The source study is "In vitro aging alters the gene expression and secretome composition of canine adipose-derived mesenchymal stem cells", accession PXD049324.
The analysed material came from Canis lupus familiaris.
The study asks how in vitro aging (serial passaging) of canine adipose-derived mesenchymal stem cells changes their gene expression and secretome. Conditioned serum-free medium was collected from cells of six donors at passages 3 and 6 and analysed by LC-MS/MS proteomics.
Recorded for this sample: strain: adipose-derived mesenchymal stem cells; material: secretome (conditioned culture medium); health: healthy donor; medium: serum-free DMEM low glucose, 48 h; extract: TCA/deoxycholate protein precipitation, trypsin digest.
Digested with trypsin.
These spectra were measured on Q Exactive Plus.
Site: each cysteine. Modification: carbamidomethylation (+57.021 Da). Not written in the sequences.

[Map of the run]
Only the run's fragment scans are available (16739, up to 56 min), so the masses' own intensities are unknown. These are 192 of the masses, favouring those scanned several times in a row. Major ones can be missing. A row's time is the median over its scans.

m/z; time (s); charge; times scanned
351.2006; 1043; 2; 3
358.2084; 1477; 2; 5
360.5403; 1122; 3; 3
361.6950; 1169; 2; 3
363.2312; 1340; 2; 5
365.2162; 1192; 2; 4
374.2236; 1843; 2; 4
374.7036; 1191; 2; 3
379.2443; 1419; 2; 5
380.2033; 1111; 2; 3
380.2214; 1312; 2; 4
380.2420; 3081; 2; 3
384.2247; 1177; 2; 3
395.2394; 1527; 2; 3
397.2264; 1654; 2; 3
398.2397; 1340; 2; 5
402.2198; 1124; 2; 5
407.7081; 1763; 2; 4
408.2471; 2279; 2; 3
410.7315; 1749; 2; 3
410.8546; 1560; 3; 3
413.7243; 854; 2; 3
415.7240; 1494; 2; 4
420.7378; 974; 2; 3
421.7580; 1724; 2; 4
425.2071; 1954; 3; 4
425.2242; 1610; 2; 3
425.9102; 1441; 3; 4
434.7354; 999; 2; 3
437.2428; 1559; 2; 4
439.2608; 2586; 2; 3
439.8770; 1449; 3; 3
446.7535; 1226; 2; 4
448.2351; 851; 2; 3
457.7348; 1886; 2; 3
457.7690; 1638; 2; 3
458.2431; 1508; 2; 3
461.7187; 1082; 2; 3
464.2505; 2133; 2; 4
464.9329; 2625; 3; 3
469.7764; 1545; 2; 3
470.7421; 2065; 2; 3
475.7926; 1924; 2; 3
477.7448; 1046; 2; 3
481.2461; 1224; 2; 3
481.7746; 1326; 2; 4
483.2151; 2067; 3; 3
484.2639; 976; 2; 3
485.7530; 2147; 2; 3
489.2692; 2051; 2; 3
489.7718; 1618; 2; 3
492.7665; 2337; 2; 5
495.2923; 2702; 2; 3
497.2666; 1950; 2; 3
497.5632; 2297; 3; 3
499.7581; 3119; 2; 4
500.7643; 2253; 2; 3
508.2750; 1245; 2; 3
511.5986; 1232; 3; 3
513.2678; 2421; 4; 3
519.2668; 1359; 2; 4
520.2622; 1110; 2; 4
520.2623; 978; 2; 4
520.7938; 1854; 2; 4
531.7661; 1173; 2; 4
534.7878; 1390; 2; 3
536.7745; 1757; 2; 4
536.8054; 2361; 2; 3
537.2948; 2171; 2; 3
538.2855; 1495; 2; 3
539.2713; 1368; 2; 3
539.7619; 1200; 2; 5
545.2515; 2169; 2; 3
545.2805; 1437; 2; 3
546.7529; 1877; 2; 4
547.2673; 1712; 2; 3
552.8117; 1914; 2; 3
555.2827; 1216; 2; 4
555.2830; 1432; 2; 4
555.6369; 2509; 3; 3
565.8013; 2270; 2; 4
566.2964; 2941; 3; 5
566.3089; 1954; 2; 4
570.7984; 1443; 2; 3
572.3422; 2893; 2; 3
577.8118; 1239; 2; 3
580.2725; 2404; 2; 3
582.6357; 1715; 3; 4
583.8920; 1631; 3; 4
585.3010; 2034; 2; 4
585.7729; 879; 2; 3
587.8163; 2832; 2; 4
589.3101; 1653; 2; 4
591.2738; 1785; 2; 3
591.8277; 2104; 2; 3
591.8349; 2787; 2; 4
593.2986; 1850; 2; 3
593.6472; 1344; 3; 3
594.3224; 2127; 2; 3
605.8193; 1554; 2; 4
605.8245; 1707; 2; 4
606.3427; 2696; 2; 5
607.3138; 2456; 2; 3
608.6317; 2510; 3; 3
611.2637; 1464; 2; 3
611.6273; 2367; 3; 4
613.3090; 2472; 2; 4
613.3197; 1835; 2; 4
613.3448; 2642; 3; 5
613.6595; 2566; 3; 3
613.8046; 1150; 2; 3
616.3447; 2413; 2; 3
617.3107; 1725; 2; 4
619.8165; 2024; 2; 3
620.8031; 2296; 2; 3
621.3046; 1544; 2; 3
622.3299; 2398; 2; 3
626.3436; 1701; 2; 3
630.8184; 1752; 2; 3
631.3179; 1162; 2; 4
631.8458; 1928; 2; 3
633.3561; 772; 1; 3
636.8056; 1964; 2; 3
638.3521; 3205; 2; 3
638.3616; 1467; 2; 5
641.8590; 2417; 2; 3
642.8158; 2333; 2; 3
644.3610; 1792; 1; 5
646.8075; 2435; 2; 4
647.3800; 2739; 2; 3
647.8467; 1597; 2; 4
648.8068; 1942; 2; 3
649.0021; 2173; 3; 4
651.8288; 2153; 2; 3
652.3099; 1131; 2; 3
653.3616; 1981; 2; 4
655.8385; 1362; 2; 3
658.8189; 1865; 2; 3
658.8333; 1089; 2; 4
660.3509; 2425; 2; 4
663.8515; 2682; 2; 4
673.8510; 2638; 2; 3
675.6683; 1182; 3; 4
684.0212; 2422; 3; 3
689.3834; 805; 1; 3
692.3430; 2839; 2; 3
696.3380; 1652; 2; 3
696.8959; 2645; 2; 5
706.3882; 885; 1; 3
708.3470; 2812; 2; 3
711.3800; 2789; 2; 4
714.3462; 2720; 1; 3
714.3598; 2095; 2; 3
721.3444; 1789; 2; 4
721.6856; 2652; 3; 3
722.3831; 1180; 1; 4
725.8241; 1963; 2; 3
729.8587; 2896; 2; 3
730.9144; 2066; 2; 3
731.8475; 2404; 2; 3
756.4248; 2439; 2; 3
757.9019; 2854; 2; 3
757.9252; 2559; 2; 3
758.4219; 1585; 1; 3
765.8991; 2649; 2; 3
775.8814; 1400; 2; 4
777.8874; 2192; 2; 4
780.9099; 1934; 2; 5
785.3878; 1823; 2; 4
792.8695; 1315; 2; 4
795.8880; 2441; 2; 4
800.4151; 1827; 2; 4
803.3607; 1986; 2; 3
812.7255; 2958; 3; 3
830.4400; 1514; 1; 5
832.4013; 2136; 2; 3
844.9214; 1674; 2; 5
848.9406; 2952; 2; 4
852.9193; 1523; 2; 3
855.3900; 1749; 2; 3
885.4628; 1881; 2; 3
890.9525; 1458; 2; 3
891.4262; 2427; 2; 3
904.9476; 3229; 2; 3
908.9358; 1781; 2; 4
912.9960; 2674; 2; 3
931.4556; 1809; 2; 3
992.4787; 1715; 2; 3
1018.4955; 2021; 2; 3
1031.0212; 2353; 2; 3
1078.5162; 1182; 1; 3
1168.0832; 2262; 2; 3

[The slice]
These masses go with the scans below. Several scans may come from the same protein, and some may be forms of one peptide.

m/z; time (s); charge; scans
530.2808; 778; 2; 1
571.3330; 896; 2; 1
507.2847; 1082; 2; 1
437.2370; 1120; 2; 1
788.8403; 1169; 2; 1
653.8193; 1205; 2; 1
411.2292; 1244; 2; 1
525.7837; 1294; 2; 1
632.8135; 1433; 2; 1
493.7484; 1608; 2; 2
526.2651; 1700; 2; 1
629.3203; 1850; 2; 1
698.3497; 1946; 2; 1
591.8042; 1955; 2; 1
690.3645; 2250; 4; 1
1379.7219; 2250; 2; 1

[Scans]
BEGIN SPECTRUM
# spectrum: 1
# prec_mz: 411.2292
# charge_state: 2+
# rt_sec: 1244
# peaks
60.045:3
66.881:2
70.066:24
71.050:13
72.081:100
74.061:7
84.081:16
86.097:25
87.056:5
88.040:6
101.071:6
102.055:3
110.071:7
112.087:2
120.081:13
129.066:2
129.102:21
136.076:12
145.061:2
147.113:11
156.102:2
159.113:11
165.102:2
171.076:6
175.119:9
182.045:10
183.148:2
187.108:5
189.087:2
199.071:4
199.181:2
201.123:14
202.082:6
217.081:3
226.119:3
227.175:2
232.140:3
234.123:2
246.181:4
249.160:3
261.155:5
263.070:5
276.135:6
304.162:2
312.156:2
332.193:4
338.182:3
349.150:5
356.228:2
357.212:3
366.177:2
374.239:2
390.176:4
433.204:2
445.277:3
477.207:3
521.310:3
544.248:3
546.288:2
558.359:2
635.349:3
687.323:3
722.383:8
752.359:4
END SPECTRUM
Assignment: VSNFQVK (confident)
Peak labels: 72.081 [immonium V]; 129.102 [y1-H2O+]; 84.081 [immonium K-NH3]; 120.081 [immonium F]; 159.113 [a2+]; 147.113 [y1+]; 722.383 [y6+]; 101.071 [immonium Q]; 187.108 [b2+]; 87.056 [immonium N]; 349.150 [int(SNF)]; 261.155 [y4++]; 390.176 [int(NFQ)]; 246.181 [y2+]; 357.212 [y3-NH3+]; 635.349 [y5+]; 60.045 [immonium S]; 477.207 [int(SNFQ)]; 521.310 [y4+]; 356.228 [y3-H2O+]; 374.239 [y3+]

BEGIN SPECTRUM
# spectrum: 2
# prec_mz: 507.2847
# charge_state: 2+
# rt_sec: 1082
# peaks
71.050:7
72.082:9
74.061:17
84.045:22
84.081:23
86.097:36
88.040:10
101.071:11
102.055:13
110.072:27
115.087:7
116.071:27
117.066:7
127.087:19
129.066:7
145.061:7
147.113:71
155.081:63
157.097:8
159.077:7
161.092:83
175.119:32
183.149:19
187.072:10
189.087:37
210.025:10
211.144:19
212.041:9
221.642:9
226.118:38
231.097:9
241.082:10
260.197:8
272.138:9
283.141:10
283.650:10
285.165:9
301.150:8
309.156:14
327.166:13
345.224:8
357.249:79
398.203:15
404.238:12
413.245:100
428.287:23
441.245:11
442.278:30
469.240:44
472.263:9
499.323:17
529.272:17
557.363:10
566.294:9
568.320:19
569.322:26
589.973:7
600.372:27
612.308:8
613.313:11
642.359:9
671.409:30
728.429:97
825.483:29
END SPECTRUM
Assignment: TSPGATAAPIK (confident)
Peak labels: 413.245 [y9++]; 728.429 [y8+]; 161.092 [a2+]; 357.249 [y3+]; 147.113 [y1+]; 155.081 [int(PG)]; 469.240 [int(PGATAA)]; 226.118 [int(PGA)]; 189.087 [b2+]; 86.097 [immonium L/I]; 671.409 [y7+]; 825.483 [y9+]; 600.372 [y6+]; 428.287 [y4+]; 84.081 [immonium K-NH3]; 127.087 [int(PG-CO)]; 183.149 [int(PI-CO)]; 211.144 [int(PI)]; 499.323 [y5+]; 74.061 [a1+]; 398.203 [int(PGATA)]; 327.166 [int(PGAT)]; 404.238 [y9-H2O++]; 101.071 [int(GA-CO)]; 301.150 [int(GATA)]; 260.197 [y2+]; 129.066 [int(GA)]

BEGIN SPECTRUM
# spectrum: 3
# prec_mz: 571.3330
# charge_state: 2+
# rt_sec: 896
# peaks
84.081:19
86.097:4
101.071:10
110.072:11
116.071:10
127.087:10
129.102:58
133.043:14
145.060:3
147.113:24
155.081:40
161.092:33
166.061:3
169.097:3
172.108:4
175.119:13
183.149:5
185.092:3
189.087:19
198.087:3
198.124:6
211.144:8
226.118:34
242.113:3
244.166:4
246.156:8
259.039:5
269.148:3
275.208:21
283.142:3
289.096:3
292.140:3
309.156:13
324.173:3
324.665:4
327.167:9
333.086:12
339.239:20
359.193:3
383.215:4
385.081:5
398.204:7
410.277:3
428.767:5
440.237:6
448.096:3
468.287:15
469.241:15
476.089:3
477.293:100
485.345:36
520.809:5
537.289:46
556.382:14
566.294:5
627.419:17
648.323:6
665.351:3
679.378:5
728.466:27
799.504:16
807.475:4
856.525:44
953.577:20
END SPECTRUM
Against scan 2, this peptide measures about 128.10 Da heavier. The peaks in common include that scan's b2+ and y1+. Moved by the same mass: scan 2's y3+ to 485.345 (y4+ here), y4+ to 556.382 (y5+ here), y5+ to 627.419 (y6+ here), y6+ to 728.466 (y7+ here), y7+ to 799.504 (y8+ here).
Assignment: TSPGATAAPIKK (confident)
Peak labels: 477.293 [y10++]; 129.102 [y1-H2O+]; 856.525 [y9+]; 155.081 [int(PG)]; 485.345 [y4+]; 226.118 [int(PGA)]; 161.092 [a2+]; 728.466 [y7+]; 147.113 [y1+]; 275.208 [y2+]; 953.577 [y10+]; 339.239 [int(PIK)]; 84.081 [immonium K-NH3]; 189.087 [b2+]; 627.419 [y6+]; 799.504 [y8+]; 468.287 [y10-H2O++]; 469.241 [int(PGATAA)]; 556.382 [y5+]; 127.087 [int(PG-CO)]; 327.167 [int(PGAT)]; 211.144 [int(PI)]; 398.204 [int(PGATA)]; 183.149 [int(PI-CO)]; 520.809 [y11++]; 428.767 [y9++]; 86.097 [immonium L/I]; 242.113 [int(SPG)]; 185.092 [int(SP)]; 410.277 [int(APIK)]; 169.097 [int(AP)]

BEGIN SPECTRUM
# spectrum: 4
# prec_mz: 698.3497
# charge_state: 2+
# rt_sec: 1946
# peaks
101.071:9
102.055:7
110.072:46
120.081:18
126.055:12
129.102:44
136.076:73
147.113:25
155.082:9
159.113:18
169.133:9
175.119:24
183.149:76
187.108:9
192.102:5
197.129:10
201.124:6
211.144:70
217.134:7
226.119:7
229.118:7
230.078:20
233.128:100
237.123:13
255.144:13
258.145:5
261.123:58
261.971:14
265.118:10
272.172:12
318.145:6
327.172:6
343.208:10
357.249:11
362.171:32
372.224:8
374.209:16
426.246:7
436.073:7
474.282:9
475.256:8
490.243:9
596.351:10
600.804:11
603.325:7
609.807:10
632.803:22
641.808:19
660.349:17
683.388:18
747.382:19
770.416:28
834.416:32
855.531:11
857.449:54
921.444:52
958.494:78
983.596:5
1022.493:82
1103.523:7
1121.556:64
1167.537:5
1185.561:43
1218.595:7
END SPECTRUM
Assignment: LPYTSSSGLM(+15.99)APR (confident)
Peak labels: 233.128 [int(PY-CO)]; 1022.493 [y10+]; 958.494 [y10-CH4SO+]; 183.149 [a2+]; 136.076 [immonium Y]; 211.144 [b2+]; 1121.556 [y11-CH4SO+]; 261.123 [int(PY)]; 857.449 [y9-CH4SO+]; 921.444 [y9+]; 1185.561 [y11+]; 362.171 [int(PYT)]; 834.416 [y8+]; 770.416 [y8-CH4SO+]; 175.119 [y1+]; 632.803 [y12-H2O++]; 747.382 [y7+]; 641.808 [y12++]; 683.388 [y7-CH4SO+]; 660.349 [y6+]; 374.209 [b3+]; 237.123 [int(YT-CO)]; 255.144 [y2-NH3+]; 272.172 [y2+]; 265.118 [int(YT)]; 343.208 [y3+]; 596.351 [y6-CH4SO+]; 609.807 [y12-CH4SO++]; 490.243 [y4+]; 475.256 [b4+]; 603.325 [y5+]; 426.246 [y4-CH4SO+]; 318.145 [int(GLM(+15.99))]; 1167.537 [y11-H2O+]; 258.145 [int(SGL)]

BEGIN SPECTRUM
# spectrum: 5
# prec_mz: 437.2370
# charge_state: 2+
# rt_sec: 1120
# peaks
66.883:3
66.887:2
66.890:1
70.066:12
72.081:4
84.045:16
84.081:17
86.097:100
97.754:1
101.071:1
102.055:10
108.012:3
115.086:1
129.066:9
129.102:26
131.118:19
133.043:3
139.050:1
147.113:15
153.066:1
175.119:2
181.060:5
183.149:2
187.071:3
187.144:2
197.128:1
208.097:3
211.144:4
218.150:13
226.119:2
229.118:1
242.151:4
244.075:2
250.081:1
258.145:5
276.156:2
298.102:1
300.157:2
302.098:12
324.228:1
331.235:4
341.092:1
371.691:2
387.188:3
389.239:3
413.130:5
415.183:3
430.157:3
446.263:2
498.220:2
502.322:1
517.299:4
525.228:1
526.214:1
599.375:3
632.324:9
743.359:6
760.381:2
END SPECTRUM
Assignment: LQDADIAK (confident)
Peak labels: 86.097 [immonium L/I]; 129.102 [y1-H2O+]; 84.081 [immonium K-NH3]; 84.045 [immonium Q-NH3]; 147.113 [y1+]; 218.150 [y2+]; 302.098 [int(DAD)]; 632.324 [y6+]; 743.359 [y7-NH3+]; 331.235 [y3+]; 517.299 [y5+]; 242.151 [b2+]; 187.071 [int(DA)]; 415.183 [int(DADI)]; 430.157 [int(QDAD)]; 371.691 [y7-H2O++]; 760.381 [y7+]; 446.263 [y4+]; 300.157 [int(ADI)]; 525.228 [b5-H2O+]; 101.071 [immonium Q]; 526.214 [b5-NH3+]; 229.118 [int(DI)]

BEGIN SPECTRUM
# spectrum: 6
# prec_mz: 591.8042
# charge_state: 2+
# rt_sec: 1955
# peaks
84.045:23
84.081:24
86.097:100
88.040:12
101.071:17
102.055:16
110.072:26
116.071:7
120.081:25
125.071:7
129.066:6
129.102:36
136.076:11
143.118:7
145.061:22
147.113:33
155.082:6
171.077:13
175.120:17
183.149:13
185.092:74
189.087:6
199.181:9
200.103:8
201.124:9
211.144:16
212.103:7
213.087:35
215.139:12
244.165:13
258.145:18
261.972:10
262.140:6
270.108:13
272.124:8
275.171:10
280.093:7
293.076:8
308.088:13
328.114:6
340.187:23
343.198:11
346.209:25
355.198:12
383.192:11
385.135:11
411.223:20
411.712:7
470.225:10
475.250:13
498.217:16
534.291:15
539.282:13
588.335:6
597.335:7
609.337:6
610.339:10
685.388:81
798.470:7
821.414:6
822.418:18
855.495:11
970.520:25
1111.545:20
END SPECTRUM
Assignment: DPN(+0.98)GLPLEAQK (confident)
Peak labels: 86.097 [immonium L/I]; 685.388 [y6+]; 185.092 [a2+]; 129.102 [y1-H2O+]; 213.087 [b2+]; 147.113 [y1+]; 346.209 [y3+]; 970.520 [y9+]; 84.081 [immonium K-NH3]; 84.045 [immonium E-H2O]; 340.187 [int(PLE)]; 411.223 [int(PLEA)]; 258.145 [y2-NH3+]; 101.071 [immonium Q]; 498.217 [b5+]; 211.144 [int(LP)]; 102.055 [immonium E]; 534.291 [y10++]; 475.250 [y4+]; 539.282 [int(PLEAQ)]; 183.149 [int(LP-CO)]; 270.108 [int(PN(+0.98)G)]; 88.040 [a1+]; 855.495 [y8+]; 343.198 [y6++]; 383.192 [int(PN(+0.98)GL)]; 385.135 [b4+]; 470.225 [a5+]; 275.171 [y2+]; 200.103 [int(AQ)]; 798.470 [y7+]; 588.335 [y5+]; 328.114 [b3+]

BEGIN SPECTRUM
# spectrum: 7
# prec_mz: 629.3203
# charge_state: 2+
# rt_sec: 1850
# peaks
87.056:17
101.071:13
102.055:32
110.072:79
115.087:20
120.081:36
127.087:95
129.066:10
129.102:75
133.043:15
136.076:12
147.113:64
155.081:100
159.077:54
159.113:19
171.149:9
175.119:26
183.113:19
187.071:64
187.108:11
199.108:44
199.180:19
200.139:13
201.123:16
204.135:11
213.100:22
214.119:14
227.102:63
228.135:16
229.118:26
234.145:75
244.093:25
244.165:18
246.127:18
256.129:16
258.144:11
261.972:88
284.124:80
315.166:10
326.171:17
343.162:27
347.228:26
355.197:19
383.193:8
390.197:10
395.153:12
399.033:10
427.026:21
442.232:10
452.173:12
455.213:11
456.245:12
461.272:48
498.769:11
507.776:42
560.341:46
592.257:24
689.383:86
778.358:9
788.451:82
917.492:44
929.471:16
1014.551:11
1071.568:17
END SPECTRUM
Assignment: GEGPEVEVNLSK (confident)
Peak labels: 689.383 [y6+]; 788.451 [y7+]; 284.124 [int(EGP)]; 234.145 [y2+]; 129.102 [y1-H2O+]; 147.113 [y1+]; 187.071 [b2+]; 159.077 [a2+]; 461.272 [y4+]; 560.341 [y5+]; 917.492 [y8+]; 507.776 [y9++]; 102.055 [immonium E]; 343.162 [int(EVN)]; 347.228 [y3+]; 244.093 [b3+]; 326.171 [int(PEV)]; 1071.568 [y10+]; 87.056 [immonium N]; 452.173 [b5-H2O+]; 456.245 [int(EVNL)]; 498.769 [y9-H2O++]; 1014.551 [y9+]; 455.213 [int(PEVE)]; 442.232 [int(VEVN)]; 315.166 [int(NLS)]; 383.193 [int(GPEV)]

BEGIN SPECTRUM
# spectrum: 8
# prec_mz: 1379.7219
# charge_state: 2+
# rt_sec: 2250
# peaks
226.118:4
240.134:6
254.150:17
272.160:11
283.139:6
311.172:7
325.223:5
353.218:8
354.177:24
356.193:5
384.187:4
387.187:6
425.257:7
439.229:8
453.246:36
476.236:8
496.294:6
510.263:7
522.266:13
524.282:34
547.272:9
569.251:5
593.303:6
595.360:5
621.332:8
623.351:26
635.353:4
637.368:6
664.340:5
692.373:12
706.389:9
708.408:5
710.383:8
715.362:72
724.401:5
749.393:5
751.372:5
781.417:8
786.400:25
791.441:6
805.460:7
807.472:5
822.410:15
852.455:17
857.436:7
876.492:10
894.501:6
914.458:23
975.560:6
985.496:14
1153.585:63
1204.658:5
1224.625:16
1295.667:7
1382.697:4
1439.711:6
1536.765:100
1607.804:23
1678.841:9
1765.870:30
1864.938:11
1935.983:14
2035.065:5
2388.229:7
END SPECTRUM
Assignment: LASVPAGGAVAVSAAPGSAAPAAGAAPAAAEEK (confident)
Peak labels: 1536.765 [y18+]; 715.362 [y7+]; 1153.585 [y13+]; 453.246 [int(PAGGAV)]; 1765.870 [y21+]; 786.400 [y8+]; 354.177 [int(PAGGA)]; 1607.804 [y19+]; 914.458 [y10+]; 254.150 [b3-H2O+]; 1224.625 [y14+]; 1935.983 [y23+]; 985.496 [y11+]; 272.160 [b3+]; 1864.938 [y22+]; 876.492 [b11-H2O+]; 1678.841 [y20+]; 706.389 [b9-H2O+]; 547.272 [y5+]; 476.236 [y4+]; 439.229 [int(PAAGAA)]; 353.218 [b4-H2O+]; 857.436 [y9+]; 2388.229 [y29+]; 805.460 [b10-H2O+]; 311.172 [int(AAPA)]; 1295.667 [y15+]; 894.501 [b11+]; 283.139 [int(PAGG)]; 975.560 [b12-H2O+]; 240.134 [int(AAP)]; 1439.711 [y17+]; 387.187 [y3-H2O+]; 1204.658 [b15-H2O+]; 724.401 [b9+]; 2035.065 [y24+]; 384.187 [int(PGSAA)]; 1382.697 [y16+]; 226.118 [int(PAG)]; 635.353 [b8-H2O+]

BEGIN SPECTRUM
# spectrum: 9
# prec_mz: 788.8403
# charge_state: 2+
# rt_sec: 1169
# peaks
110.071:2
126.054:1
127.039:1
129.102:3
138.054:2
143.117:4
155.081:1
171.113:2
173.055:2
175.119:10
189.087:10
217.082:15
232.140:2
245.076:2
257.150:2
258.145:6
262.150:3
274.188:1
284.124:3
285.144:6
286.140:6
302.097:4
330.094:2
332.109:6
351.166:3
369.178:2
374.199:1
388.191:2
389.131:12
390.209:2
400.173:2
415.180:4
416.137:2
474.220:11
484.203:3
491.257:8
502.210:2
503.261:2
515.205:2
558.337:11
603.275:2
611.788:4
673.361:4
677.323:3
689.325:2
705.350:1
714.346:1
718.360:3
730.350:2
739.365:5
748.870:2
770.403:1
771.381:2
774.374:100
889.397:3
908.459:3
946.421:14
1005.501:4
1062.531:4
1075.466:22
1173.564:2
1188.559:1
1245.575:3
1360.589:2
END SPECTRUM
Assignment: SEDGIEGDPGETQSR (confident)
Peak labels: 774.374 [y7+]; 1075.466 [y10+]; 217.082 [b2+]; 946.421 [y9+]; 389.131 [b4+]; 474.220 [a5+]; 175.119 [y1+]; 189.087 [a2+]; 491.257 [y4+]; 332.109 [b3+]; 286.140 [int(DGI)]; 302.097 [int(EDG)]; 143.117 [int(GI-CO)]; 415.180 [int(EDGI)]; 262.150 [y2+]; 1245.575 [y12+]; 484.203 [b5-H2O+]; 677.323 [y6+]; 889.397 [y8+]; 284.124 [int(PGE)]; 171.113 [int(GI)]; 390.209 [y3+]; 1360.589 [y13+]; 173.055 [int(DG)]; 502.210 [b5+]; 603.275 [y5-NH3+]; 245.076 [int(ED)]; 1188.559 [y11+]; 155.081 [int(PG)]

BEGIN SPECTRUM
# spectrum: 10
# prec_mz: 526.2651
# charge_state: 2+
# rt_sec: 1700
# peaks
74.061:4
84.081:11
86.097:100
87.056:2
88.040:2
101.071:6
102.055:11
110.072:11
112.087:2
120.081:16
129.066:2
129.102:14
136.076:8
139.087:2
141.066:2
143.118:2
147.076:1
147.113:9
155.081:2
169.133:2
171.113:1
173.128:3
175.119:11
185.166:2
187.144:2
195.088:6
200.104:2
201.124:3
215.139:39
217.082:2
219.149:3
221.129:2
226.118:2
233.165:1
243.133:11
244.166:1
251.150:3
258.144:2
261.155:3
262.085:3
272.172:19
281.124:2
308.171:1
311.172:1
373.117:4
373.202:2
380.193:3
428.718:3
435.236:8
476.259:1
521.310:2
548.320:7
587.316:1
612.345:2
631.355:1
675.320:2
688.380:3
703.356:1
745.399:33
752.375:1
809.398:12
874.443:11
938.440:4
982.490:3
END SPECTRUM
Assignment: LEGGM(+15.99)LYPR (confident)
Peak labels: 86.097 [immonium L/I]; 215.139 [a2+]; 745.399 [y7-CH4SO+]; 272.172 [y2+]; 809.398 [y7+]; 243.133 [b2+]; 102.055 [immonium E]; 874.443 [y8-CH4SO+]; 175.119 [y1+]; 136.076 [immonium Y]; 435.236 [y3+]; 548.320 [y4+]; 938.440 [y8+]; 688.380 [y6-CH4SO+]; 262.085 [int(GGM(+15.99))]; 112.087 [immonium R-NH3]; 631.355 [y5-CH4SO+]; 752.375 [y6+]

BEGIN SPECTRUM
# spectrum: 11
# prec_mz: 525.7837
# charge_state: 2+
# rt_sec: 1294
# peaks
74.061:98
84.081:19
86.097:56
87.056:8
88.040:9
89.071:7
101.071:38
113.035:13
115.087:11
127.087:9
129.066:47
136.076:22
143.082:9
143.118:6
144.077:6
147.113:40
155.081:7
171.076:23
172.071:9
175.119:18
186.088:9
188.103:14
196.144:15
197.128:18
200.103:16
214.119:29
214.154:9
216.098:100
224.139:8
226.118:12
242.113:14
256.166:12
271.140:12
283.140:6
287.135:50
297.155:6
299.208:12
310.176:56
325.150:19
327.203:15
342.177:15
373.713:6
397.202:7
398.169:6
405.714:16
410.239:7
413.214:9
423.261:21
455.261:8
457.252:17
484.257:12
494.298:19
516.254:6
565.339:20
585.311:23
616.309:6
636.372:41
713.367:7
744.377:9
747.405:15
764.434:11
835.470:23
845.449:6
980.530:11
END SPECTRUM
Assignment: TNAQAAALYK (confident)
Peak labels: 216.098 [b2+]; 74.061 [a1+]; 86.097 [immonium L/I]; 310.176 [y2+]; 287.135 [b3+]; 636.372 [y6+]; 147.113 [y1+]; 101.071 [immonium Q]; 214.119 [int(AAA)]; 835.470 [y8+]; 136.076 [immonium Y]; 423.261 [y3+]; 565.339 [y5+]; 494.298 [y4+]; 84.081 [immonium K-NH3]; 200.103 [int(AQ)]; 747.405 [y7-NH3+]; 327.203 [int(AAAL)]; 342.177 [int(AQAA)]; 188.103 [a2+]; 271.140 [int(AQA)]; 256.166 [int(AAL)]; 115.087 [int(AA-CO)]; 764.434 [y7+]; 186.088 [int(NA)]; 143.082 [int(AA)]; 87.056 [immonium N]; 398.169 [b4-NH3+]

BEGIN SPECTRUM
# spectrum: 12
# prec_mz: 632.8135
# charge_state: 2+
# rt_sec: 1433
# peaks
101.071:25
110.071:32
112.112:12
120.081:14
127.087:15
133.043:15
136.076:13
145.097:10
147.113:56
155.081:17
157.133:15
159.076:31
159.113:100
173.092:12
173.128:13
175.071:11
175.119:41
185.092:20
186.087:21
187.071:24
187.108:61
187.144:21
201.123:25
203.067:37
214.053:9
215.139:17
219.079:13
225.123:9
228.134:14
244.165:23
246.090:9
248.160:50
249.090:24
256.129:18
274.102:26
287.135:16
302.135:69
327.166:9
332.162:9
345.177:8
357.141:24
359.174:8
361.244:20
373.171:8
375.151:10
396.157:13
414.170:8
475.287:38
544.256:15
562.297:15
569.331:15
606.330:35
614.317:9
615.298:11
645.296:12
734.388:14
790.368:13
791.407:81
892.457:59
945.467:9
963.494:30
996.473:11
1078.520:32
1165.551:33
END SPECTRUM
Assignment: VSDATGQMNLTK (confident)
Peak labels: 159.113 [a2+]; 791.407 [y7+]; 302.135 [b3+]; 187.108 [b2+]; 892.457 [y8+]; 147.113 [y1+]; 248.160 [y2+]; 475.287 [y4+]; 203.067 [int(SD)]; 606.330 [y5+]; 1165.551 [y11+]; 1078.520 [y10+]; 159.076 [int(TG)]; 963.494 [y9+]; 274.102 [int(SDA)]; 101.071 [immonium Q]; 187.071 [int(DA)]; 186.087 [int(GQ)]; 187.144 [int(LT-CO)]; 361.244 [y3+]; 215.139 [int(LT)]; 155.081 [int(AT-H2O)]; 287.135 [int(TGQ)]; 734.388 [y6+]; 228.134 [int(NL)]; 173.092 [int(AT)]; 175.071 [int(SD-CO)]; 375.151 [int(SDAT)]; 145.097 [int(AT-CO)]; 246.090 [int(MN)]; 345.177 [a4+]; 373.171 [b4+]; 359.174 [int(MNL)]

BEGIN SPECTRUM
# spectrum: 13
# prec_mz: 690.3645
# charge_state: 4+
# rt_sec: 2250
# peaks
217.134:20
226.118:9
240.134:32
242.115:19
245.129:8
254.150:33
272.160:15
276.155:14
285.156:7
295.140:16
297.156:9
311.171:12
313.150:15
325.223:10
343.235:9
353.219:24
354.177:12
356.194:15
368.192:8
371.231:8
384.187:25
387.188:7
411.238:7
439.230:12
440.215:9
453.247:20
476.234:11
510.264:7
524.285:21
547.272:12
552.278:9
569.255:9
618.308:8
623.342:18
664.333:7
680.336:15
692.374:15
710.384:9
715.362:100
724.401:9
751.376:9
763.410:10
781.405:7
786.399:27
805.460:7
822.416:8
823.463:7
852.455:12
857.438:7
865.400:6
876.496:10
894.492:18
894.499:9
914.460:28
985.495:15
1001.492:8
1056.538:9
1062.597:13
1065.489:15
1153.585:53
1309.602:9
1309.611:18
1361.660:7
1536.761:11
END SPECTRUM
The same neutral mass as scan 8, in a different charge state and at about the same time. Recurring here: that scan's y5+, y7+, y8+, y9+, y10+, y11+, y13+ and y18+.
Assignment: LASVPAGGAVAVSAAPGSAAPAAGAAPAAAEEK (confident)
Peak labels: 715.362 [y7+]; 1153.585 [y13+]; 254.150 [b3-H2O+]; 240.134 [int(AAP)]; 914.460 [y10+]; 786.399 [y8+]; 384.187 [int(PGSAA)]; 353.219 [b4-H2O+]; 453.247 [int(PAGGAV)]; 242.115 [int(PGS)]; 985.495 [y11+]; 313.150 [int(APGS)]; 272.160 [b3+]; 276.155 [y2+]; 1062.597 [b13-H2O+]; 439.230 [int(PAAGAA)]; 547.272 [y5+]; 354.177 [int(PAGGA)]; 311.171 [int(AAPA)]; 1536.761 [y18+]; 476.234 [y4+]; 876.496 [b11-H2O+]; 226.118 [int(PAG)]; 569.255 [int(PAAAEE)]; 297.156 [int(AAPG)]; 343.235 [a4+]; 440.215 [int(PAAAE)]; 724.401 [b9+]; 1056.538 [y12+]; 894.499 [b11+]; 618.308 [y6+]; 371.231 [b4+]; 368.192 [int(PAAGA)]; 857.438 [y9+]; 285.156 [int(GGAV)]; 805.460 [b10-H2O+]; 823.463 [b10+]; 387.188 [y3-H2O+]

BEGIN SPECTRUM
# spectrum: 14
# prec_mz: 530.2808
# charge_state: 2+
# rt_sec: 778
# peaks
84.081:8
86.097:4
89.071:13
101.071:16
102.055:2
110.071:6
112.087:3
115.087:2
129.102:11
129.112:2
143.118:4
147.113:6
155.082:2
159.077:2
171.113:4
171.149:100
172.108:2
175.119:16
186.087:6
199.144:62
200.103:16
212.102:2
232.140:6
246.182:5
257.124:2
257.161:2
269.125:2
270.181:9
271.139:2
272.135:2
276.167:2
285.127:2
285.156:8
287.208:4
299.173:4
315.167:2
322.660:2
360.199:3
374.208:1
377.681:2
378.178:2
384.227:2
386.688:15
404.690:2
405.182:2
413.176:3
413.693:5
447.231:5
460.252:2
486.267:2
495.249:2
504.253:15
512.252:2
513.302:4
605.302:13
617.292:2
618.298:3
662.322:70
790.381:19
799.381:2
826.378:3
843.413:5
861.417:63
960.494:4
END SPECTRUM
Assignment: VVAQGTGSQGR (confident)
Peak labels: 171.149 [a2+]; 662.322 [y7+]; 861.417 [y9+]; 199.144 [b2+]; 790.381 [y8+]; 101.071 [immonium Q]; 175.119 [y1+]; 200.103 [int(AQ)]; 386.688 [y8-H2O++]; 504.253 [y5+]; 605.302 [y6+]; 270.181 [b3+]; 186.087 [int(QG)]; 232.140 [y2+]; 447.231 [y4+]; 843.413 [y9-H2O+]; 960.494 [y10+]; 171.113 [int(VA)]; 299.173 [int(VAQ)]; 143.118 [int(VA-CO)]; 360.199 [y3+]; 112.087 [immonium R-NH3]; 159.077 [int(GT)]; 257.124 [int(AQG)]; 172.108 [int(AQ-CO)]; 322.660 [y7-H2O++]; 129.112 [immonium R]

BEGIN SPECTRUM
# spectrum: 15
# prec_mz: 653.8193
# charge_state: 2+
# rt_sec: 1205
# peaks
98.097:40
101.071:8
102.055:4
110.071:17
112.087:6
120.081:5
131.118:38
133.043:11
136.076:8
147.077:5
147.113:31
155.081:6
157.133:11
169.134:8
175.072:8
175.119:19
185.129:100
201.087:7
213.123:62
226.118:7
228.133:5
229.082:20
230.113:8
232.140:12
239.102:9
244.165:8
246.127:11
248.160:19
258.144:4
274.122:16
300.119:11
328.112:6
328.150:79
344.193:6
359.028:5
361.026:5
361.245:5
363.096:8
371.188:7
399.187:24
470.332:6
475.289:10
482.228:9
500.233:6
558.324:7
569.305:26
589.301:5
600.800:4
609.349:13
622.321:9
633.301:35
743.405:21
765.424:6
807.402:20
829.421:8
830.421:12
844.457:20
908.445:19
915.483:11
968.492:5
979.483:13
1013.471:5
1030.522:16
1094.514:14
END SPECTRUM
Against scan 12, this peptide measures about 42.01 Da heavier. Shared peaks include that scan's y1+, y2+, y3+ and y4+.
Assignment: (+26.02)-VSDATGQM(+15.99)NLTK (fairly confident)
Peak labels: 185.129 [a2+]; 328.150 [b3+]; 213.123 [b2+]; 98.097 [a1+]; 147.113 [y1+]; 399.187 [b4+]; 743.405 [y7-CH4SO+]; 807.402 [y7+]; 844.457 [y8-CH4SO+]; 248.160 [y2+]; 908.445 [y8+]; 1030.522 [y10-CH4SO+]; 1094.514 [y10+]; 979.483 [y9+]; 915.483 [y9-CH4SO+]; 475.289 [y4+]; 622.321 [y5+]; 482.228 [b5-H2O+]; 101.071 [immonium Q]; 230.113 [int(ATG)]; 558.324 [y5-CH4SO+]; 500.233 [b5+]; 361.245 [y3+]; 228.133 [int(NL)]

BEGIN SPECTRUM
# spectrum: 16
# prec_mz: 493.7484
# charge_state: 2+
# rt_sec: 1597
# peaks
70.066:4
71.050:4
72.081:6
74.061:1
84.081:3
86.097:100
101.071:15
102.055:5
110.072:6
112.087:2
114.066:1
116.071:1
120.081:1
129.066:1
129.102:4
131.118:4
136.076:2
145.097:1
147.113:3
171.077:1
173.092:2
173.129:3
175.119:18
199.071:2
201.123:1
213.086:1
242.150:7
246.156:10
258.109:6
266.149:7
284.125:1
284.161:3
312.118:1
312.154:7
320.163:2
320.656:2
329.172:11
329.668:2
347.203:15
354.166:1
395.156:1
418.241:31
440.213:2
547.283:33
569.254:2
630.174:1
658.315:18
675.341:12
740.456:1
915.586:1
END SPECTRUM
Assignment: DVPQEDRK (fairly confident)
Peak labels: 547.283 [y4+]; 418.241 [y3+]; 658.315 [y5-NH3+]; 101.071 [immonium Q]; 675.341 [y5+]; 329.172 [y5-H2O++]; 312.154 [b3+]; 72.081 [immonium V]; 102.055 [immonium E]; 70.066 [immonium P]; 129.102 [y1-H2O+]; 284.161 [a3+]; 147.113 [y1+]; 84.081 [immonium K-NH3]; 440.213 [b4+]; 112.087 [immonium R-NH3]; 569.254 [b5+]

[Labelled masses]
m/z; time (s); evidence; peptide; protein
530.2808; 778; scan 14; VVAQGTGSQGR; GUSB
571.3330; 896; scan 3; TSPGATAAPIKK; Macrophage-capping protein (A0A8C0RYB0)
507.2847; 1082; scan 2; TSPGATAAPIK; Macrophage-capping protein (A0A8C0RYB0)
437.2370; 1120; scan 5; LQDADIAK; S100A8
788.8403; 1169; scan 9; SEDGIEGDPGETQSR; AHNAK
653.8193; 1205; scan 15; (+26.02)-VSDATGQM(+15.99)NLTK; Macrophage-capping protein (A0A8C0RYB0)
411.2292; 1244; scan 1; VSNFQVK; RBP4
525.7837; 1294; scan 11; TNAQAAALYK; Macrophage-capping protein (A0A8C0RYB0)
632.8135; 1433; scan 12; VSDATGQMNLTK; Macrophage-capping protein (A0A8C0RYB0)
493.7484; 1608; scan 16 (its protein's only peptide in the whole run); DVPQEDRK; Ankyrin 3 (A0A8C0Q539) (rests on one peptide)
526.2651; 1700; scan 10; LEGGM(+15.99)LYPR; GUSB
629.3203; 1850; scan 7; GEGPEVEVNLSK; a variant or close relative of AHNAK
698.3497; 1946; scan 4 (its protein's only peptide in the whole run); LPYTSSSGLM(+15.99)APR; ATP6AP1 (rests on one peptide)
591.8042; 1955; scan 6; DPN(+0.98)GLPLEAQK; RBP4
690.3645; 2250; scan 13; LASVPAGGAVAVSAAPGSAAPAAGAAPAAAEEK; RPLP2
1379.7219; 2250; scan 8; LASVPAGGAVAVSAAPGSAAPAAGAAPAAAEEK; RPLP2

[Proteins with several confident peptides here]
- Scans 1 and 6: 2 peptides of Plasma retinol-binding protein (RBP4, A0A8P0T552). These scans cover residues 141-147 and 275-285 of its 318 residues.
- Scans 2, 3, 11, 12 and 15: 4 peptides of Macrophage-capping protein (A0A8C0RYB0). These scans cover residues 225-236 and 342-363 of its 446 residues.
- Scans 7 and 9: 2 peptides of AHNAK nucleoprotein (AHNAK, A0A8C0MJ24) or of its close relatives.
- Scans 10 and 14: 2 peptides of Beta-glucuronidase (GUSB, O18835). These scans cover residues 23-31 and 268-278 of its 651 residues.